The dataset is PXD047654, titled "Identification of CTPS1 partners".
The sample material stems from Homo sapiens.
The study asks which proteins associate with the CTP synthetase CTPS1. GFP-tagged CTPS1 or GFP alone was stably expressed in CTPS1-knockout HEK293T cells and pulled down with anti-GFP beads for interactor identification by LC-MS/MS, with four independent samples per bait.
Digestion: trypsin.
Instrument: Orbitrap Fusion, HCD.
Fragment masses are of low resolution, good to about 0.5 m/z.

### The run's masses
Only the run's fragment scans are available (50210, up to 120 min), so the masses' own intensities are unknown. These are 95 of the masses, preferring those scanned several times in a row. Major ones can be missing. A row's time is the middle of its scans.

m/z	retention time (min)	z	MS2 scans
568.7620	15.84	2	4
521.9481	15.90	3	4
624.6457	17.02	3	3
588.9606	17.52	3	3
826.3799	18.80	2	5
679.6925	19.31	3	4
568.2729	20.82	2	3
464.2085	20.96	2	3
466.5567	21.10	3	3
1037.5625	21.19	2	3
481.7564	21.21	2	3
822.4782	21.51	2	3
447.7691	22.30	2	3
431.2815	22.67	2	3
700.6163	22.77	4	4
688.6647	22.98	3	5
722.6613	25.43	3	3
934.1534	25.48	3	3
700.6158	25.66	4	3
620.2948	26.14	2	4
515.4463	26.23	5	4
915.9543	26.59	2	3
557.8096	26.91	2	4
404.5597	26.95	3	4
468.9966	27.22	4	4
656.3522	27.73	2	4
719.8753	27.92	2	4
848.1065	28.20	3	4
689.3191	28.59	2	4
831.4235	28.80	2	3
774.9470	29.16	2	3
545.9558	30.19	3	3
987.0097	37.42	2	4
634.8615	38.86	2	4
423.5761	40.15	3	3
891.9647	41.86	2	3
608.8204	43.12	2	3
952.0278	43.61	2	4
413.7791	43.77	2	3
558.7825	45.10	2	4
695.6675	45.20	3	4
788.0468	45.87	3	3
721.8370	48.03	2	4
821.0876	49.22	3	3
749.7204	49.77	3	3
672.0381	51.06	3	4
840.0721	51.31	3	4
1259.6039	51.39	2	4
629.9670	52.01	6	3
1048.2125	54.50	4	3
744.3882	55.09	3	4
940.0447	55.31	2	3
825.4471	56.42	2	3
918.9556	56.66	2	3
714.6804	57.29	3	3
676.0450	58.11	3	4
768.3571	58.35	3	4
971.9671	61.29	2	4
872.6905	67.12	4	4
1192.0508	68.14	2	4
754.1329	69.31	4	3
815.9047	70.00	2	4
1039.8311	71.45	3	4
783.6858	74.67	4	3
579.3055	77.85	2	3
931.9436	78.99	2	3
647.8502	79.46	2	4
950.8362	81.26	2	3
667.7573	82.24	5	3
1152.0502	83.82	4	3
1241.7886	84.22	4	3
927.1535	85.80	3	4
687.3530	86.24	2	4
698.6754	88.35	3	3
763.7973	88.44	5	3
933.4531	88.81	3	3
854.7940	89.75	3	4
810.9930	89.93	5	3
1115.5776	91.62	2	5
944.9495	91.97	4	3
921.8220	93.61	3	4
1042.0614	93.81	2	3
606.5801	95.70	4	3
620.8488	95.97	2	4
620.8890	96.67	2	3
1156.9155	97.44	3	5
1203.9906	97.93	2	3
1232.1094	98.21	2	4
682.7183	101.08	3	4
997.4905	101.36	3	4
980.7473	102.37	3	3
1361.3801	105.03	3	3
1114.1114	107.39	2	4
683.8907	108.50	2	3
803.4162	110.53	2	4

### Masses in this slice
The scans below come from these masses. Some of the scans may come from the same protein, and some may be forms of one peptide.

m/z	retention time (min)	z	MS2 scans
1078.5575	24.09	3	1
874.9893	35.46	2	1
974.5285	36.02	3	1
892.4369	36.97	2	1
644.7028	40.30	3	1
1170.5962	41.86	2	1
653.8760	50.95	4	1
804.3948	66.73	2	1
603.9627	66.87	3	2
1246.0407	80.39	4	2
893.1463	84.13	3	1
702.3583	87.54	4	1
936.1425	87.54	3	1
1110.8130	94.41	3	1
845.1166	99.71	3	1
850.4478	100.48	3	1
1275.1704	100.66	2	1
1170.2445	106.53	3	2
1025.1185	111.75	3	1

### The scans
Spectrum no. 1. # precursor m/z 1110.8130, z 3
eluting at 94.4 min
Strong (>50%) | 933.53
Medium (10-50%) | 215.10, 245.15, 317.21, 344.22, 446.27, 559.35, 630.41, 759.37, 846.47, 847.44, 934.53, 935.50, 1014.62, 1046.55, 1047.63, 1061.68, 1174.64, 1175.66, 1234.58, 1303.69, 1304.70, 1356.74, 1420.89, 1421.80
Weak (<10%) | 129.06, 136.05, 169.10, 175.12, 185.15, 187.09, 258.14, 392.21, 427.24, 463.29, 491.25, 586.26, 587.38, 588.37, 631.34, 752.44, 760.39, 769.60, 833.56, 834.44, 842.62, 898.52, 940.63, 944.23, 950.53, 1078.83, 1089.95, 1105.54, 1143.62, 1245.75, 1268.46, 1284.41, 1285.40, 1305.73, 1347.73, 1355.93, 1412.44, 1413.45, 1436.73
Best match: VDEFPLC(gsh)GHMVSDEYEQLSSEALEAAR, leaning
Matched peaks: y9 = 933.53, b3 = 344.22, y10 = 1046.55, y8 = 846.47, y9 M+1 = 934.53, y10 M+1 = 1047.63, y11 = 1174.64, b2 = 215.10, y8 M+1 = 847.44, y12 = 1303.69, y6 = 630.41, y23^2 = 1420.89, y11 M+1 = 1175.66, y7 = 759.37, y4 = 446.27, y5 = 559.35, y3 = 317.21, y12 M+1 = 1304.70, y18^2 or b15^2 = 1014.62, b16^2 = 1078.83, b4 = 491.25, a4 = 463.29, Imm-Y = 136.05, y1 = 175.12, a2 = 187.09, y6 M+1 = 631.34, b5 = 588.37, y7 M+1 = 760.39

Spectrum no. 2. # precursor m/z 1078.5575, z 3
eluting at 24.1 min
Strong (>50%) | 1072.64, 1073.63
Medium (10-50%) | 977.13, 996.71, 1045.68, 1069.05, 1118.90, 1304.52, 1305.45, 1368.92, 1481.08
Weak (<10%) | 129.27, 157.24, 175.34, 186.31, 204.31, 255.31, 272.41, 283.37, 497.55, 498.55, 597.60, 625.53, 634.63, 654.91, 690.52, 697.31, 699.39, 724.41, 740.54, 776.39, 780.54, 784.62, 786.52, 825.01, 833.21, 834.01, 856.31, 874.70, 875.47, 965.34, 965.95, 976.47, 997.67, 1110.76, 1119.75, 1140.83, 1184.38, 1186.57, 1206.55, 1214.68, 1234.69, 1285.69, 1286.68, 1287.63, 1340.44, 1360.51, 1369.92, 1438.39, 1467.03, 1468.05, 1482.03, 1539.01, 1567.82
Best match: SPGVRQPGSSSSSAPGQPSTGVARPTVSSGPVPR at M+2, fairly confident
Matched peaks: y28^2 = 1304.52, y10 = 996.71, b24^2 = 1118.90, y15 or b32^2 = 1481.08, y20-H2O^2 = 965.34, y10 M+1 = 997.67, y2-NH3 = 255.31, b14 = 1285.69, b5 = 497.55, y1 = 175.34, b14 M+1 = 1286.68, b6 = 625.53, y2 = 272.41, b13 = 1214.68, y8-H2O = 780.54, y7 = 699.39, b5 M+1 = 498.55, y3^2 = 186.31

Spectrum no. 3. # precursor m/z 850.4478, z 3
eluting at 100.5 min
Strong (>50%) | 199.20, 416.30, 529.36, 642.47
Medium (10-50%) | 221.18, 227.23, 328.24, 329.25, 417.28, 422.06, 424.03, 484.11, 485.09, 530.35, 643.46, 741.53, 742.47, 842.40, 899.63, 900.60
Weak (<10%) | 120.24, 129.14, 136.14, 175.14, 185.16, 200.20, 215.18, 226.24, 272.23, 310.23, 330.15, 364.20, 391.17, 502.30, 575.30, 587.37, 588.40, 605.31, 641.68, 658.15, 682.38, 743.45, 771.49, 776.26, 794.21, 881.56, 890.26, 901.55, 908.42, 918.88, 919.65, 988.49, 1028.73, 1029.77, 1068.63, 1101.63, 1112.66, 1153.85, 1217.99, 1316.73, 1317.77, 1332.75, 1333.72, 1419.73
Best match: ILTFDQLALDSPKGC(triox)GTVLLSGPR, leaning
Matched peaks: y6 = 642.47, y5 = 529.36, a2 = 199.20, y4 = 416.30, y9 = 899.63, y6 M+1 = 643.46, b2 = 227.23, y7 = 741.53, y3 = 329.25, y9 M+1 = 900.60, y5 M+1 = 530.35, y8 = 842.40, y7 M+1 = 742.47, y4 M+1 = 417.28, y8^2 = 422.06, b3 = 328.24, b12^2 = 658.15, y2 = 272.23, y13 = 1332.75, y13 M+1 = 1333.72, y9-H2O = 881.56, b3-H2O = 310.23, y14 = 1419.73, b10-H2O = 1112.66, Imm-F = 120.24, y1 = 175.14

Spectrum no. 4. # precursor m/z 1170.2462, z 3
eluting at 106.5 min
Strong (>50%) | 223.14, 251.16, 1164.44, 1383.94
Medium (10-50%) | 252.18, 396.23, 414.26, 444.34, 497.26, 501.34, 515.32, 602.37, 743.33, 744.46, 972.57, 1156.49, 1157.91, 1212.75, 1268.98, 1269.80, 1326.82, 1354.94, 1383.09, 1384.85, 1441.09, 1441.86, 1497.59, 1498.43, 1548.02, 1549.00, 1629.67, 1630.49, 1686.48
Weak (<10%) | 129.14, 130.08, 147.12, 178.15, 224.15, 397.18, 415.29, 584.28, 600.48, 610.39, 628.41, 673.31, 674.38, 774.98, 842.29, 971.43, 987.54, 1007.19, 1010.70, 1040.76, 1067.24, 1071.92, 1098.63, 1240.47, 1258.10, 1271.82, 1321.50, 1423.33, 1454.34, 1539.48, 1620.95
Best match: CFYGFQILIEN(deam)VHSEMYSLLIDTYIRDPK, leaning
Matched peaks: b2 = 251.16, prec-H2O^3 = 1164.44, a2 = 223.14, y27^2 = 1629.67, b24^2 = 1441.09, b3-H2O or y6^2 = 396.23, y21^2 = 1268.98, b25^2 = 1497.59, b3 = 414.26, b8 or y16^2 = 972.57, y4-H2O = 497.26, y4 = 515.32, y20^2 = 1212.75, y1-H2O = 129.14, y5 = 628.41, y5-H2O = 610.39, y27-H2O^2 = 1620.95, y26-H2O^2 = 1539.48, b3 M+1 = 415.29, b7-NH3 = 842.29, b5-H2O = 600.48, y1 = 147.12

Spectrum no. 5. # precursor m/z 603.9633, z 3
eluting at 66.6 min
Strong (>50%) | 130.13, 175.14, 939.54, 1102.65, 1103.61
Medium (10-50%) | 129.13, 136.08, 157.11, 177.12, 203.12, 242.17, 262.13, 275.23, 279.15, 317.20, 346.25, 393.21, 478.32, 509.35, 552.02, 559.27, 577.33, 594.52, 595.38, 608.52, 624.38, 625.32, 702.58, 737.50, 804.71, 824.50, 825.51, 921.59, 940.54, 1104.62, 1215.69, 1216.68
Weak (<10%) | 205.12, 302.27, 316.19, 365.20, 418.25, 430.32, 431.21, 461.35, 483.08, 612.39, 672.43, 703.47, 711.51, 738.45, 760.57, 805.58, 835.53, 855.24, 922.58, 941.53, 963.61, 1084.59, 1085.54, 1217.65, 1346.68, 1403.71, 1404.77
Best match: TTGFGMIYDSLDYAKK, confident
Matched peaks: y9 = 1102.65, y9 M+1 = 1103.61, y8 = 939.54, y1-NH3 = 130.13, a2 = 175.14, Imm-Y = 136.08, y7 = 824.50, y10 = 1215.69, b2 = 203.12, y8 M+1 = 940.54, y14^2 = 804.71, y5 = 624.38, y4 = 509.35, y12^2 = 702.58, y10 M+1 = 1216.68, y1-H2O = 129.13, y7 M+1 = 825.51, y6 = 737.50, y10^2 = 608.52, y2 = 275.23, y3 = 346.25, y9^2 = 552.02, b3-H2O = 242.17, b6-H2O = 577.33, y5 M+1 = 625.32, y8-H2O^2 = 461.35, y12 = 1403.71, y12 M+1 = 1404.77, y9-H2O = 1084.59, y6 M+1 = 738.45, y15^2 = 855.24, y11 = 1346.68

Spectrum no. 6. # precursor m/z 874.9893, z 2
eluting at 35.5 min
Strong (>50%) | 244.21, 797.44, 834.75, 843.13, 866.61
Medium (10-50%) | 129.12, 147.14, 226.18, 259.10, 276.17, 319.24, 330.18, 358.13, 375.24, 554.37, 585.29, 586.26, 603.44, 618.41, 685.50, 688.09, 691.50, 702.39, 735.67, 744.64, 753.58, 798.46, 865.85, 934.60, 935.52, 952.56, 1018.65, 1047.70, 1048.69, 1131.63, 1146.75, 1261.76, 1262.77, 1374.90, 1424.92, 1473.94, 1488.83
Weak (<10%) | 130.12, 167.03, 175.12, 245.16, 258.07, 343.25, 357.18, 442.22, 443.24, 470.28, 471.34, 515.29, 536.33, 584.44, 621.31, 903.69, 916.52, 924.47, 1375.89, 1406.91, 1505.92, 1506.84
Best match: QM(ox)VIDVLHPGKATVPK, confident
Matched peaks: y2 = 244.21, y8 = 797.44, y9 = 934.60, prec-H2O^2 = 865.85, y12 = 1261.76, y10 = 1047.70, y1-H2O = 129.12, y2-H2O = 226.18, b6-NH3 = 685.50, b5-NH3 = 586.26, b3-NH3 = 358.13, y11 = 1146.75, y1 = 147.14, b2 = 276.17, b3 = 375.24, y10 M+1 = 1048.69, y12 M+1 = 1262.77, b2-NH3 = 259.10, b6 = 702.39, b5 = 603.44, y13 = 1374.90, b14-NH3 = 1488.83, b14^2 = 753.58, y13^2 = 688.09, b5-H2O = 585.29, b8 = 952.56, y14 = 1473.94, b14 = 1505.92, y3 = 343.25, b3-H2O = 357.18, b4-NH3 = 471.34, b13 = 1406.91, b2-H2O = 258.07, y5 = 515.29, y9-H2O = 916.52, a8 = 924.47, b4-H2O = 470.28, y13 M+1 = 1375.89, b14 M+1 = 1506.84

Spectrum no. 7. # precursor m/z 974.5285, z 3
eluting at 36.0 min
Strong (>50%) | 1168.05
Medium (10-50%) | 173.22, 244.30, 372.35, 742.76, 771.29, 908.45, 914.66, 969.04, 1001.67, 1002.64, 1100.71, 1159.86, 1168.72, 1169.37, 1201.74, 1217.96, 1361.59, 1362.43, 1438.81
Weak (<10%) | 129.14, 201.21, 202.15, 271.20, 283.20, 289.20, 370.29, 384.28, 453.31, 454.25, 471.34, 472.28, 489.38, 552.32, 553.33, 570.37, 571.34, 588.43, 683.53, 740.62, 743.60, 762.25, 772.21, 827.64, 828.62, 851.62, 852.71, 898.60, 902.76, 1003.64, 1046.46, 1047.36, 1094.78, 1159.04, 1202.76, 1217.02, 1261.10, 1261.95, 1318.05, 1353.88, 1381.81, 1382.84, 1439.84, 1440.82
Best match: TVSNSVPGRPVSSLGPGQTVSSSGPTIKPK, confident
Matched peaks: y24^2 = 1168.05, b25^2 = 1168.72, y10 = 1001.67, y28^2 = 1361.59, a2 = 173.22, y15^2 = 742.76, y10 M+1 = 1002.64, y16^2 = 771.29, y12 = 1201.74, y11 = 1100.71, y3 = 372.35, y2 = 244.30, b15 = 1438.81, y9 = 914.66, b25-H2O^2 = 1159.86, b15 M+1 = 1439.84, b2 = 201.21, y12 M+1 = 1202.76, b14 = 1381.81, b6-H2O = 570.37, y26^2 = 1261.10, b14 M+1 = 1382.84, b5-H2O = 471.34, b5 = 489.38, y27^2 = 1318.05, a14 = 1353.88, y7 = 740.62, b11 = 1094.78, y6 = 683.53, b9 = 898.60, b6 = 588.43, y1-H2O = 129.14, b4-H2O = 384.28

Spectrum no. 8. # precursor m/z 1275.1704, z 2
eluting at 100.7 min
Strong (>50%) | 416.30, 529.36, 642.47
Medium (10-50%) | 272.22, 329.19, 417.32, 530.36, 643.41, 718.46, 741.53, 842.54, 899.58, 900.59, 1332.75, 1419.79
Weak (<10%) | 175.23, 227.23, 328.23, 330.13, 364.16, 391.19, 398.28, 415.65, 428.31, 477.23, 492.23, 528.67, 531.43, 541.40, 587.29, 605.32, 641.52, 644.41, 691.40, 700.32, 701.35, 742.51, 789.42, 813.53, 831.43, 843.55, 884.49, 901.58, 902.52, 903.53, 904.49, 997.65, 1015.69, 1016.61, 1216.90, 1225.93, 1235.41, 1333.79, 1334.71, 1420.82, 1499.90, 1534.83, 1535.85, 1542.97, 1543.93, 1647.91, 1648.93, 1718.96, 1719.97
Best match: ILTFDQLALDSPKGC(triox)GTVLLSGPR, tentative
Matched peaks: y6 = 642.47, y4 = 416.30, y5 = 529.36, y9 = 899.58, y6 M+1 = 643.41, y3 = 329.19, y7 = 741.53, y9 M+1 = 900.59, y5 M+1 = 530.36, y13 = 1332.75, y4 M+1 = 417.32, b6 = 718.46, y2 = 272.22, y8 = 842.54, y14 = 1419.79, y7 M+1 = 742.51, y13 M+1 = 1333.79, y14 M+1 = 1420.82, b8 = 902.52, b6-H2O = 700.32, y15 = 1534.83, b7 = 831.43, b8-H2O = 884.49, y15 M+1 = 1535.85, b2 = 227.23, y1 = 175.23, b7-H2O = 813.53, y8 M+1 = 843.55, y16 M+1 = 1648.93, y17 = 1718.96, b3 = 328.23, y16 = 1647.91, b8 M+1 = 903.53, y17 M+1 = 1719.97, y4-H2O = 398.28, b9 = 1015.69, b9-H2O = 997.65, b14 = 1499.90

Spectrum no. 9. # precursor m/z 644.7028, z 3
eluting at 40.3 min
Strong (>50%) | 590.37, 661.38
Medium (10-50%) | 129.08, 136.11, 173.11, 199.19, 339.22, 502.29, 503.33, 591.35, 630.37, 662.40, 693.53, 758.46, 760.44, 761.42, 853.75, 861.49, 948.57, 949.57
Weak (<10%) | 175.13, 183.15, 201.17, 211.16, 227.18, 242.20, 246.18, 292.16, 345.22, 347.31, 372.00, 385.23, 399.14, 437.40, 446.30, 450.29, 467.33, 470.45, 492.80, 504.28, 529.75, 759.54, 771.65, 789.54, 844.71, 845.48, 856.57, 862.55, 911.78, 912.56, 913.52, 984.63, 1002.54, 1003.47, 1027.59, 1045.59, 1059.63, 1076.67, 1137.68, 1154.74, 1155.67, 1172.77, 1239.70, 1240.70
Best match: IIKPLQYQSTVASGTVAR, confident
Matched peaks: y7 = 661.38, y6 = 590.37, y8 = 760.44, y10 = 948.57, y7 M+1 = 662.40, y5 = 503.33, a2 = 199.19, y16^2 = 853.75, y9 = 861.49, y6 M+1 = 591.35, Imm-Y = 136.11, y10 M+1 = 949.57, b6 = 693.53, y3^2 = 173.11, y8 M+1 = 761.42, b2 = 227.18, b7 = 856.57, y5 M+1 = 504.28, y1 = 175.13, y9 M+1 = 862.55, b8^2 = 492.80, y11 = 1076.67, y4 = 446.30, b8 = 984.63, y15^2 = 789.54, b10-H2O = 1154.74, y2 = 246.18, y3 = 345.22, y12 = 1239.70, b10 = 1172.77, b6^2 = 347.31, y12 M+1 = 1240.70

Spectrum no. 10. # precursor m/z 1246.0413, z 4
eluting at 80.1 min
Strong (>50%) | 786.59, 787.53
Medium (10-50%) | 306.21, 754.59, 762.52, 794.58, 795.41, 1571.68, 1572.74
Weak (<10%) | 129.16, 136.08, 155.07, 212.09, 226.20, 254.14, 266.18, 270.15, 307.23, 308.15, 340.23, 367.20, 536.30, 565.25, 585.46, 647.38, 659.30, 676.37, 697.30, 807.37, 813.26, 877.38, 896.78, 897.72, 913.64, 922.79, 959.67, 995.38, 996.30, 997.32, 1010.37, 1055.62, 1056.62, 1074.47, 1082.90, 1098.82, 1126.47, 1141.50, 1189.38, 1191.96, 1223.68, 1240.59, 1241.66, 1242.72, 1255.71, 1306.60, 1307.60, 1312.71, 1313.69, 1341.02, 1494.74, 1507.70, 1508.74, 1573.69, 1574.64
Best match: no confident match

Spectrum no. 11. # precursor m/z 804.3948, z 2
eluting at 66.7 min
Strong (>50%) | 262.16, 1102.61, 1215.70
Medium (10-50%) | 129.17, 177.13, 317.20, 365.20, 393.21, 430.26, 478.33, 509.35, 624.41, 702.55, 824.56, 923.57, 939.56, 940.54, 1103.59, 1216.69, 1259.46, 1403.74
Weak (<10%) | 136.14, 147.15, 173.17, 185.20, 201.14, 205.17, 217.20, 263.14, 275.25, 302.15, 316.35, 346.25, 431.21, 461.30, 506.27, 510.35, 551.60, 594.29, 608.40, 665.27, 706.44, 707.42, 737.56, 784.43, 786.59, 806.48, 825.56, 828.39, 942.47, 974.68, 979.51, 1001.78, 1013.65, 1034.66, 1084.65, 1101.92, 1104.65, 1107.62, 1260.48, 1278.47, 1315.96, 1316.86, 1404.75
Against scan 5, this peptide measures about 202.09 Da lighter. Recurring here: that scan's y6, y7, y8, y9, y10, y10^2, y12 and y12^2.
Best match: GFGMIYDSLDYAKK, confident
Matched peaks: y9 = 1102.61, b3 = 262.16, y10 = 1215.70, y9 M+1 = 1103.59, y8 = 939.56, y7 = 824.56, y10 M+1 = 1216.69, b4 = 393.21, a2 = 177.13, y4 = 509.35, y1-H2O = 129.17, y8 M+1 = 940.54, y5 = 624.41, a5 = 478.33, y12^2 = 702.55, y12 = 1403.74, a4 = 365.20, b2 = 205.17, y2 = 275.25, y3 = 346.25, y7 M+1 = 825.56, y6 = 737.56, y1 = 147.15, y9-H2O = 1084.65, y12 M+1 = 1404.75, y10^2 = 608.40, b7 = 784.43, b5 = 506.27, Imm-Y = 136.14, y8-H2O^2 = 461.30, y4 M+1 = 510.35, y7-H2O = 806.48

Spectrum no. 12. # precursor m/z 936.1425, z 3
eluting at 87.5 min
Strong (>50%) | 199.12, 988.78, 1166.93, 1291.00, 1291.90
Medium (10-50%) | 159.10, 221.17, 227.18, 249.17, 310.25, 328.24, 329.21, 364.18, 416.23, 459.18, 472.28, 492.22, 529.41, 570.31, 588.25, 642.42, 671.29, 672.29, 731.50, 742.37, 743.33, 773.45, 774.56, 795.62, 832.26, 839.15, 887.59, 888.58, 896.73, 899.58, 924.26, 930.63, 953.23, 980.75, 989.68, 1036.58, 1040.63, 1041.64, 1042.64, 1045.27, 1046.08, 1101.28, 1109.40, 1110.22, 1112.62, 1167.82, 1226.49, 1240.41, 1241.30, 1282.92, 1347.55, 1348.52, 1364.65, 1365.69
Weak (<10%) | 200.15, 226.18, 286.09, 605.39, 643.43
Best match: ILTFDQLALDSPKGC(gsh)GTVLLSGPR, fairly confident
Matched peaks: y22^2 = 1291.00, a2 = 199.12, y17^2 = 988.78, y20^2 = 1166.93, y21^2 = 1240.41, b2 = 227.18, y18^2 = 1045.27, y16^2 = 953.23, y19^2 = 1109.40, y14^2 = 839.15, y15^2 = 896.73, b10-H2O = 1112.62, y13^2 = 795.62, b3 = 328.24, y6 = 642.42, y23^2 or y11-NH3 = 1347.55, y11 = 1364.65, y5 = 529.41, y15-H2O^2 = 887.59, y4 = 416.23, y9 = 899.58, y11 M+1 = 1365.69, b3-H2O = 310.25

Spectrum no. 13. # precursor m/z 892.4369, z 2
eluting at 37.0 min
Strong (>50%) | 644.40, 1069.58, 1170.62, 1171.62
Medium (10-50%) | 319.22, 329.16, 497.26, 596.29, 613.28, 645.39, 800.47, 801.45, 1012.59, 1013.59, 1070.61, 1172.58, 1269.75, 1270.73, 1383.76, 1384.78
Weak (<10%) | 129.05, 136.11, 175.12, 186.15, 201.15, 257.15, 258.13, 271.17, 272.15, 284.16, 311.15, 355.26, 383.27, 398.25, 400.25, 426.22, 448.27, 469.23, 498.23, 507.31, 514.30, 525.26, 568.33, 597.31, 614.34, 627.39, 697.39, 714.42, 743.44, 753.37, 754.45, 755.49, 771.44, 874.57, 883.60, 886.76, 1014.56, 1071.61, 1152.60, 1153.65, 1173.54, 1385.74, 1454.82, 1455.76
Best match: GAEAANVTGPDGVPVEGSR at M+1, fairly confident; alternatively GDQVPM(ox)NPSQSLLPER, doubtful
The evidence is split between these peptides.
Matched peaks, taking the likeliest candidate: y12 = 1170.62, y6 = 644.40, y11 = 1069.58, y12 M+1 = 1171.62, y11 M+1 = 1070.61, y10 = 1012.59, y8 = 800.47, y6 M+1 = 645.39, y10 M+1 = 1013.59, y14 = 1383.76, b7-NH3 = 596.29, b6-NH3 = 497.26, y13 = 1269.75, y8 M+1 = 801.45, b7 = 613.28, y13 M+1 = 1270.73, y3 = 319.22, y14 M+1 = 1384.78, b4 = 329.16, b3 = 258.13, b5 = 400.25, b8-NH3 = 697.39, y15 = 1454.82, y4 = 448.27, b6 = 514.30, b7-NH3 M+1 = 597.31, b7 M+1 = 614.34, y6-NH3 = 627.39, b2 = 129.05, b8 = 714.42, b6-NH3 M+1 = 498.23, y7 = 743.44, y15 M+1 = 1455.76, b4-H2O = 311.15, b9 = 771.44, y1 = 175.12, y12-H2O = 1152.60, b9-H2O = 753.37

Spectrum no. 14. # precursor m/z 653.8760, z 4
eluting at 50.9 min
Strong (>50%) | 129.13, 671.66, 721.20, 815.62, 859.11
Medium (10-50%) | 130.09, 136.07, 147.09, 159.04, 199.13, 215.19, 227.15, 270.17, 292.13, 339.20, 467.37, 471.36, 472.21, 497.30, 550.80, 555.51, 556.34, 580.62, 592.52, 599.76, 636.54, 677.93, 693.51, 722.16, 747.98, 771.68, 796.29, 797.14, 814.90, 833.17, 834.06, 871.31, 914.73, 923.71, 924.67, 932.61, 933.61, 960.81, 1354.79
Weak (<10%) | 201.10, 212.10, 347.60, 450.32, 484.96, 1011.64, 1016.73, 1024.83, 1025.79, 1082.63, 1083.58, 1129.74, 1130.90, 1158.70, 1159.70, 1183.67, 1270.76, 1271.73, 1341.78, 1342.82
Relative to scan 9, this peptide measures about 680.39 Da heavier. The peaks in common include scan 9's b2, b6 and b6^2. Moved by the same mass, divided by the ion's charge: that scan's y3 to 1025.79 (y9 here), y5 to 1183.67 (y11 here), y6 to 1270.76 (y12 here), y7 to 1341.78 (y13 here), y15^2 to 1129.74 (y21^2 here).
Best match: IIKPLQYQSTVASGTVARVEPNIK, confident
Matched peaks: y13^2 = 671.66, y14^2 or y20^3 = 721.20, y1-H2O = 129.13, a2 = 199.13, Imm-Y = 136.07, y15^2 = 771.68, y16^2 = 814.90, y22^3 = 796.29, b6 = 693.51, y4 = 471.36, b2 = 227.15, y1 = 147.09, y11^2 = 592.52, y18^2 = 960.81, y12 = 1270.76, y21^2 = 1129.74, y13 = 1341.78, y9 = 1025.79, y11 = 1183.67, b6^2 = 347.60, y19^2 = 1024.83

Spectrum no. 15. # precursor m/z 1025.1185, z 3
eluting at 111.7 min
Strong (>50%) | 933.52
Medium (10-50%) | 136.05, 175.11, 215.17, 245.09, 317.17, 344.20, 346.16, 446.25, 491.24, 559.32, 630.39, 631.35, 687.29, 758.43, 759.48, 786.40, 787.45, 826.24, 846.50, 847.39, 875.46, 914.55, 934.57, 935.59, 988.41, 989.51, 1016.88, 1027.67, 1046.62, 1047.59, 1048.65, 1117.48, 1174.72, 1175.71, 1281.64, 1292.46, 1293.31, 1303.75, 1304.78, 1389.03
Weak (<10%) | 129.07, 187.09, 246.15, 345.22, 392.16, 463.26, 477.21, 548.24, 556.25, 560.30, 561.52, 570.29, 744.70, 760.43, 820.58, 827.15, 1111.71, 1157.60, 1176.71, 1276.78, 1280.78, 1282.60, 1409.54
Best match: VDEFPLC(triox)GHMVSDEYEQLSSEALEAAR, leaning
Matched peaks: y9 = 933.52, y9 M+1 = 934.57, b3 = 344.20, y10 = 1046.62, y8 = 846.50, b2 = 215.17, y10 M+1 = 1047.59, y6 = 630.39, y11 = 1174.72, y7 = 759.48, y5 = 559.32, y23^2 = 1292.46, y4 = 446.25, y8 M+1 = 847.39, y3 = 317.17, b4 = 491.24, Imm-Y = 136.05, y1 = 175.11, y12 = 1303.75, y11 M+1 = 1175.71, y6 M+1 = 631.35, y12 M+1 = 1304.78, a2 = 187.09, a4 = 463.26, y11-NH3 = 1157.60, y20^2 = 1111.71, y7 M+1 = 760.43, b11 = 1276.78, b5-H2O = 570.29

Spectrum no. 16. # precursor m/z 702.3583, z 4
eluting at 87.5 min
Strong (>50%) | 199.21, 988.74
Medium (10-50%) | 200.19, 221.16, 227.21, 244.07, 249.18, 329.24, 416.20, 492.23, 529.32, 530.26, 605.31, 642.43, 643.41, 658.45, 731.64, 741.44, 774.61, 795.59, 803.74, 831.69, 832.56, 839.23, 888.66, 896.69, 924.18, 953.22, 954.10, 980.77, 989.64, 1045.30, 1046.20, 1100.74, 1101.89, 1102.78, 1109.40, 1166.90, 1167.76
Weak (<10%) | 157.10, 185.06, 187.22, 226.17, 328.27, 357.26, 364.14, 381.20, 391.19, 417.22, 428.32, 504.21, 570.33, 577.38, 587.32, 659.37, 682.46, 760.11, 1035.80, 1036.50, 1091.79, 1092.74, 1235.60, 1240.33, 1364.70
Same neutral mass as scan 12, at another charge and at about the same time. Recurring here: scan 12's y14^2, y15^2, y16^2, y17^2, y18^2, y19^2, y20^2 and y21^2.
Best match: ILTFDQLALDSPKGC(gsh)GTVLLSGPR, leaning
Matched peaks: y17^2 = 988.74, a2 = 199.21, y20^2 = 1166.90, b2 = 227.21, y18^2 = 1045.30, y6 = 642.43, y5 = 529.32, y4 = 416.20, y16^2 = 953.22, y14^2 = 839.23, y15^2 = 896.69, y6 M+1 = 643.41, y13^2 = 795.59, y5 M+1 = 530.26, y3 = 329.24, y7 = 741.44, y19^2 = 1109.40, b3 = 328.27, y4 M+1 = 417.22, y21^2 = 1240.33, y11 = 1364.70, y1-H2O = 157.10

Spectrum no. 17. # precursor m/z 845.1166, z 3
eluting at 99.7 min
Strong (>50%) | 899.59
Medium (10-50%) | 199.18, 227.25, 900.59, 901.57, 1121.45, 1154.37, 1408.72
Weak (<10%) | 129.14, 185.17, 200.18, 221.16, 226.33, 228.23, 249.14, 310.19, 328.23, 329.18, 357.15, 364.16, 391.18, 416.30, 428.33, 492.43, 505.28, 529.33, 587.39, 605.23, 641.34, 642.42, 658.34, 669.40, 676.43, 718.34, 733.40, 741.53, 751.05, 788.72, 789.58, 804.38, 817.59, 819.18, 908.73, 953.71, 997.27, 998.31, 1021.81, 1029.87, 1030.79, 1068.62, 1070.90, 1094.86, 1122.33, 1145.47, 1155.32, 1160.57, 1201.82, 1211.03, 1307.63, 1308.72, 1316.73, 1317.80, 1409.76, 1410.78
Compared with scan 12, this peptide measures about 273.08 Da lighter. Recurring here: scan 12's b2, b3, y4, y5, y6 and y9. Moved by the same mass, divided by the ion's charge: that scan's y18^2 to 908.73, y22^2 to 1154.37.
Best match: ILTFDQLALDSPKGC(diox)GTVLLSGPR, fairly confident
Matched peaks: y9 = 899.59, y9 M+1 = 900.59, a2 = 199.18, b2 = 227.25, y22^2 = 1154.37, y13 = 1316.73, b3 = 328.23, y6 = 642.42, b6 = 718.34, y5 = 529.33, y18^2 = 908.73, y7 = 741.53, y13 M+1 = 1317.80, b3-H2O = 310.19, y4 = 416.30

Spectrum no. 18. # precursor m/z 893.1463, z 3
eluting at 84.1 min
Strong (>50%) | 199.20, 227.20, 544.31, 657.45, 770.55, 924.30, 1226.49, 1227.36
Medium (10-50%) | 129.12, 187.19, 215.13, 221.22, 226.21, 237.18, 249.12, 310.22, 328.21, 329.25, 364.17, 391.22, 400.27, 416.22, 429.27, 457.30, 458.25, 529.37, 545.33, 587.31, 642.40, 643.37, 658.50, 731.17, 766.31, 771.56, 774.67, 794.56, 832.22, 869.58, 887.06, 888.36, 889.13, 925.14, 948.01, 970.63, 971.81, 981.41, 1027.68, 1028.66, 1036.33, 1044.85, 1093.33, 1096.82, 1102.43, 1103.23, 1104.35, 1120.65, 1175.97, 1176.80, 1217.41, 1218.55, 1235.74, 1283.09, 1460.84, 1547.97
Against scan 12, this peptide measures about 128.99 Da lighter. Shared peaks include that scan's b2 and b3. Moved by the same mass, divided by the ion's charge: that scan's y5 to 400.27 (y3 here), y9 to 770.55 (y7 here), y11 to 1235.74 (y12 here), y13^2 to 731.17 (y14^2 here), y14^2 to 774.67 (y15^2 here).
Best match: ILTFDQLALDSPKGC(triox)GTVLLSGPRK, fairly confident
Matched peaks: y7 = 770.55, a2 = 199.20, y23^2 = 1226.49, y18^2 = 924.30, y5 = 544.31, b2 = 227.20, y6 = 657.45, y15^2 = 774.67, y22^2 = 1175.97, y21^2 = 1102.43, y7 M+1 = 771.56, y4 = 457.30, y10 = 1027.68, y20^2 = 1044.85, y17^2 = 888.36, y14^2 = 731.17, y16^2 = 832.22, y6 M+1 = 658.50, y8 = 869.58, y1-H2O = 129.12, y24^2 = 1283.09, y9 = 970.63, y5 M+1 = 545.33, y21-H2O^2 = 1093.33, y10 M+1 = 1028.66, y4 M+1 = 458.25, b3 = 328.21, b3-H2O = 310.22, y15 = 1547.97, y12 = 1235.74, b7^2 = 416.22, y14 = 1460.84, y3 = 400.27

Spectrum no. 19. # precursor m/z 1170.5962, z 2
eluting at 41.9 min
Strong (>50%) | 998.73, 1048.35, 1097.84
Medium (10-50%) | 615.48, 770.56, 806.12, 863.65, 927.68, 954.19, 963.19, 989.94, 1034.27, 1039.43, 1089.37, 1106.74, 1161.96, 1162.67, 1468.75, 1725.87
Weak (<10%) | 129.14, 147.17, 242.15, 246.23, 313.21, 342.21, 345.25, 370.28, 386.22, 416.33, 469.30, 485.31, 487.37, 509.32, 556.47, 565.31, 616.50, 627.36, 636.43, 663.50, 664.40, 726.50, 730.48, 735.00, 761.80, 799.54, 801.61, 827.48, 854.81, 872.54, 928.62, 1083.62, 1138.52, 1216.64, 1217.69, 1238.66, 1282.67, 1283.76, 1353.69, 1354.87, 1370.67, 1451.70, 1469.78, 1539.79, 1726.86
Best match: RGFGFVYFQNHDAADKAAVVK, confident
Matched peaks: b19^2 = 1048.35, b20^2 = 1097.84, b18^2 = 998.73, prec-H2O^2 = 1161.96, b17-H2O^2 = 954.19, b17^2 = 963.19, b15^2 = 863.65, b16^2 = 927.68, y6 = 615.48, y11-H2O = 1106.74, b12 = 1468.75, b14^2 = 806.12, b15 = 1725.87, b13^2 = 770.56, b12 M+1 = 1469.78, b12^2 = 735.00, y9 = 872.54, y5 = 487.37, y4 = 416.33, b11 = 1353.69, b10 = 1216.64, b7 = 827.48, y20-H2O^2 = 1083.62, b6 = 664.40, b15 M+1 = 1726.86, y8 = 801.61, b10 M+1 = 1217.69, y5-H2O = 469.30, y7 = 730.48, y2 = 246.23, y1 = 147.17, a7 = 799.54, b11 M+1 = 1354.87, y6 M+1 = 616.50, y12 = 1238.66, a6 = 636.43, b12-NH3 = 1451.70, y10-H2O^2 = 485.31, b5 = 565.31, b13 = 1539.79, y3 = 345.25

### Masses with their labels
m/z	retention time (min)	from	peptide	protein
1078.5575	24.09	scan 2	SPGVRQPGSSSSSAPGQPSTGVARPTVSSGPVPR at M+2	SPTY2D1
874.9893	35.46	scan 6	QM(ox)VIDVLHPGKATVPK	RPS24
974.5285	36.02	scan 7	TVSNSVPGRPVSSLGPGQTVSSSGPTIKPK	SPTY2D1
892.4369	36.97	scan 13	GAEAANVTGPDGVPVEGSR at M+1	YBX3
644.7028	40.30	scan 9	IIKPLQYQSTVASGTVAR	GNL2
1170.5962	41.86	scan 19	RGFGFVYFQNHDAADKAAVVK	HNRNPA0
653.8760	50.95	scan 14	IIKPLQYQSTVASGTVARVEPNIK	GNL2
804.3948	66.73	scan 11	GFGMIYDSLDYAKK	RPS24
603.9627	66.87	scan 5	TTGFGMIYDSLDYAKK	RPS24
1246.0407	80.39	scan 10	not assigned	-
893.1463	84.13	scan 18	ILTFDQLALDSPKGC(triox)GTVLLSGPRK	RPL18
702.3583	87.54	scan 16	ILTFDQLALDSPKGC(gsh)GTVLLSGPR (uncertain)	RPL18, if the peptide is right
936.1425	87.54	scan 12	ILTFDQLALDSPKGC(gsh)GTVLLSGPR	RPL18
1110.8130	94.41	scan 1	VDEFPLC(gsh)GHMVSDEYEQLSSEALEAAR (uncertain)	RPL10, if the peptide is right
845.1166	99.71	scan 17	ILTFDQLALDSPKGC(diox)GTVLLSGPR	RPL18
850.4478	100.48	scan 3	ILTFDQLALDSPKGC(triox)GTVLLSGPR (uncertain)	RPL18, if the peptide is right
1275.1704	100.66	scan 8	ILTFDQLALDSPKGC(triox)GTVLLSGPR (uncertain)	RPL18, if the peptide is right
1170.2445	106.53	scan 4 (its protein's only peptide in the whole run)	CFYGFQILIEN(deam)VHSEMYSLLIDTYIRDPK (uncertain)	RRM2B, if the peptide is right (rests on one peptide)
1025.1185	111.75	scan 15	VDEFPLC(triox)GHMVSDEYEQLSSEALEAAR (uncertain)	RPL10, if the peptide is right

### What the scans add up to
- Scans 2 and 7: 2 peptides of Protein SPT2 homolog (SPTY2D1, Q68D10). These scans cover residues 365-398 and 505-534 of its 685 residues.
- Scans 5, 6 and 11: 3 peptides of Small ribosomal subunit protein eS24 (RPS24, P62847). These scans cover residues 22-37 and 69-84 of its 133 residues.
- Scans 9 and 14: 2 peptides of Nucleolar GTP-binding protein 2 (GNL2, Q13823). These scans cover residues 56-79 of its 731 residues.
- Scans 12, 17 and 18: 2 peptides of Large ribosomal subunit protein eL18 (RPL18, Q07020). These scans cover residues 120-144 of its 188 residues. Scans 3, 8 and 16 may belong here too.